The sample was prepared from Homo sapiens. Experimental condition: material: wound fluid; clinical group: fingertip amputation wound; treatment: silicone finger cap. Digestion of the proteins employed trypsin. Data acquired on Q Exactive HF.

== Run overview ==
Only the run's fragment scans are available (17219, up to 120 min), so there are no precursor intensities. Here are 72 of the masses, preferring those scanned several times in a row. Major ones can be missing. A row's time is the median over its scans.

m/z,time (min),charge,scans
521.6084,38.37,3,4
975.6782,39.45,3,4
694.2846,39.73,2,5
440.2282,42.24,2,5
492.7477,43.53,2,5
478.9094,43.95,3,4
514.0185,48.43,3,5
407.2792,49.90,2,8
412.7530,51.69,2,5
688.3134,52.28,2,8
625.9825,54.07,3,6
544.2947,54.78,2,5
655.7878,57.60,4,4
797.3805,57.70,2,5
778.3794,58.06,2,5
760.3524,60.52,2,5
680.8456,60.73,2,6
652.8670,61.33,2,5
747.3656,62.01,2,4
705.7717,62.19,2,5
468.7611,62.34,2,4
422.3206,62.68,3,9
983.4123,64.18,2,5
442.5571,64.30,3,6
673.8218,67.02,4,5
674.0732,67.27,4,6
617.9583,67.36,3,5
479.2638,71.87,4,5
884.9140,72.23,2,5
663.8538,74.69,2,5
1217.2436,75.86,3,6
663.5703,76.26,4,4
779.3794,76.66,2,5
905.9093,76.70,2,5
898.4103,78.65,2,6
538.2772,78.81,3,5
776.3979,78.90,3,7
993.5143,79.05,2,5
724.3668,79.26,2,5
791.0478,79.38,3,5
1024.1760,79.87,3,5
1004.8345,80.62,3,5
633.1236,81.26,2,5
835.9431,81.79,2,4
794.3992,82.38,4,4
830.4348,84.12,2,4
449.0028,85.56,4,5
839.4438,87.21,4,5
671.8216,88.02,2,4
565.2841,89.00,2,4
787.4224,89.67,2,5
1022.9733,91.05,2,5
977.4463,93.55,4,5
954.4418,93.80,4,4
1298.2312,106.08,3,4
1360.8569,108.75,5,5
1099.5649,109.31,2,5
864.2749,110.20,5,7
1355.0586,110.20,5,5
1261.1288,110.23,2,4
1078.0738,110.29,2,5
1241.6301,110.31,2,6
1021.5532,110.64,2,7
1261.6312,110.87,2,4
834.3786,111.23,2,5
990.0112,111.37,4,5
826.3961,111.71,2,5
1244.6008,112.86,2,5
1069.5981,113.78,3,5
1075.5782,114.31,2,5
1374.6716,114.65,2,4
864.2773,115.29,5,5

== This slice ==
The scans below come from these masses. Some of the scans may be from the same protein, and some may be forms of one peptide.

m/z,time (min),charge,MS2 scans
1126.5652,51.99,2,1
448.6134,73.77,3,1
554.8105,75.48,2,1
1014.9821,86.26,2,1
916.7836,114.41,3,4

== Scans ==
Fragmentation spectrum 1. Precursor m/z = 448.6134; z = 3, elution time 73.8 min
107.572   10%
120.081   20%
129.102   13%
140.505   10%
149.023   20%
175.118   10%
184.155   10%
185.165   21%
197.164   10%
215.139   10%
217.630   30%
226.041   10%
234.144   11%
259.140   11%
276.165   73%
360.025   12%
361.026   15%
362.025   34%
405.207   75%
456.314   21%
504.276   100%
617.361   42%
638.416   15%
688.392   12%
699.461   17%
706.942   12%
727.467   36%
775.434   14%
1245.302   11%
Likeliest peptide: KITLLSALVETR
Assignment confidence: 99%
Protein: Alpha-1-antichymotrypsin (SERPINA3, P01011)
Peak identities:
107.572   10% [unknown]
120.081   20% [unknown]
129.102   13% [unknown]
140.505   10% [unknown]
149.023   20% [unknown]
175.118   10% [y_1+]
184.155   10% [unknown]
185.165   21% [unknown]
197.164   10% [unknown]
215.139   10% [int. IT]
217.630   30% [unknown]
226.041   10% [unknown]
234.144   11% [unknown]
259.140   11% [y_2-NH3+]
276.165   73% [y_2+]
360.025   12% [unknown]
361.026   15% [unknown]
362.025   34% [unknown]
405.207   75% [y_3+]
456.314   21% [b_4+]
504.276   100% [y_4+]
617.361   42% [y_5+]
638.416   15% [b_6-H2O+]
688.392   12% [y_6+]
699.461   17% [unknown]
706.942   12% [unknown]
727.467   36% [b_7+]
775.434   14% [y_7+]
1245.302   11% [unknown]

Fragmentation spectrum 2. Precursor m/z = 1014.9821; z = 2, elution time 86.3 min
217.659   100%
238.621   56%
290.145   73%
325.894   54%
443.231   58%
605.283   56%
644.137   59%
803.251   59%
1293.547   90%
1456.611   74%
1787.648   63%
Likeliest peptide: QLFALYSGNDVTDISDDR
Assignment confidence: 60%
Protein: Haptoglobin-related protein (HPR, P00739), if the peptide is right
Peak identities:
217.659   100% [unknown]
238.621   56% [unknown]
290.145   73% [y_2+]
325.894   54% [unknown]
443.231   58% [b_4-NH3+]
605.283   56% [y_5+]
644.137   59% [unknown]
803.251   59% [unknown]
1293.547   90% [y_12+]
1456.611   74% [y_13+]
1787.648   63% [unknown]

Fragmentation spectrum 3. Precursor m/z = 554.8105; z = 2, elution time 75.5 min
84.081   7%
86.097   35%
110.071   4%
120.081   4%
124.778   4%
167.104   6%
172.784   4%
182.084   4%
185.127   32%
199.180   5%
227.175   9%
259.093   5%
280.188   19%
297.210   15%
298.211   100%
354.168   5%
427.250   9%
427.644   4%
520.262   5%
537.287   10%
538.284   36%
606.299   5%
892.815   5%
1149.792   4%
Likeliest peptide: no reliable match

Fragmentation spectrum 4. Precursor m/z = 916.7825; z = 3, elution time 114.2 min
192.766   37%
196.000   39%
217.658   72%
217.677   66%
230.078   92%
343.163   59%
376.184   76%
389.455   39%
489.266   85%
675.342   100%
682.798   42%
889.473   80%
Likeliest peptide: DNLELQNFLQNC[Carbamidomethyl]QELTLWINDK
Assignment confidence: 90%
Protein: Spectrin beta chain, erythrocytic (SPTB, P11277)
Peak identities:
192.766   37% [unknown]
196.000   39% [unknown]
217.658   72% [unknown]
217.677   66% [unknown]
230.078   92% [b_2+]
343.163   59% [b_3+]
376.184   76% [y_3+]
389.455   39% [unknown]
489.266   85% [y_4+]
675.342   100% [y_5+]
682.798   42% [unknown]
889.473   80% [y_7+]

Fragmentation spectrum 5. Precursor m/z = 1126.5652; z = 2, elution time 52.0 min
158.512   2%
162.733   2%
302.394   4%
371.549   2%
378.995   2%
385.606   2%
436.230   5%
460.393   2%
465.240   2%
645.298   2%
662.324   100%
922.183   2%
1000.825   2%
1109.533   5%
Likeliest peptide: no confident match

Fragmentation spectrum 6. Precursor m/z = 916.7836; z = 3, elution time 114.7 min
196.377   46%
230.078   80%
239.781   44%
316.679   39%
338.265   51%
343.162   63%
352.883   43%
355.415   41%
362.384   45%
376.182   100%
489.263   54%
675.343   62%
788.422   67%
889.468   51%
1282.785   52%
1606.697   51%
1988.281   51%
Same precursor as scan 4. Recurring here: scan 4's b_2+, b_3+, y_3+, y_4+, y_5+ and y_7+.
Likeliest peptide: DNLELQNFLQNC[Carbamidomethyl]QELTLWINDK
Assignment confidence: 90%
Protein: Spectrin beta chain, erythrocytic (SPTB, P11277)
Peak identities:
196.377   46% [unknown]
230.078   80% [b_2+]
239.781   44% [unknown]
316.679   39% [unknown]
338.265   51% [unknown]
343.162   63% [b_3+]
352.883   43% [unknown]
355.415   41% [unknown]
362.384   45% [unknown]
376.182   100% [y_3+]
489.263   54% [y_4+]
675.343   62% [y_5+]
788.422   67% [y_6+]
889.468   51% [y_7+]
1282.785   52% [unknown]
1606.697   51% [unknown]
1988.281   51% [unknown]

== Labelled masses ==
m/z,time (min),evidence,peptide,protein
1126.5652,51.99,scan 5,not assigned,-
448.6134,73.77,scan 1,KITLLSALVETR,SERPINA3
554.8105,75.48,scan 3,not assigned,-
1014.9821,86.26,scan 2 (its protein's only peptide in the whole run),QLFALYSGNDVTDISDDR (uncertain),"HPR, if the peptide is right (rests on one peptide)"
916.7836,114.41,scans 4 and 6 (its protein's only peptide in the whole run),DNLELQNFLQNC[Carbamidomethyl]QELTLWINDK,SPTB (rests on one peptide)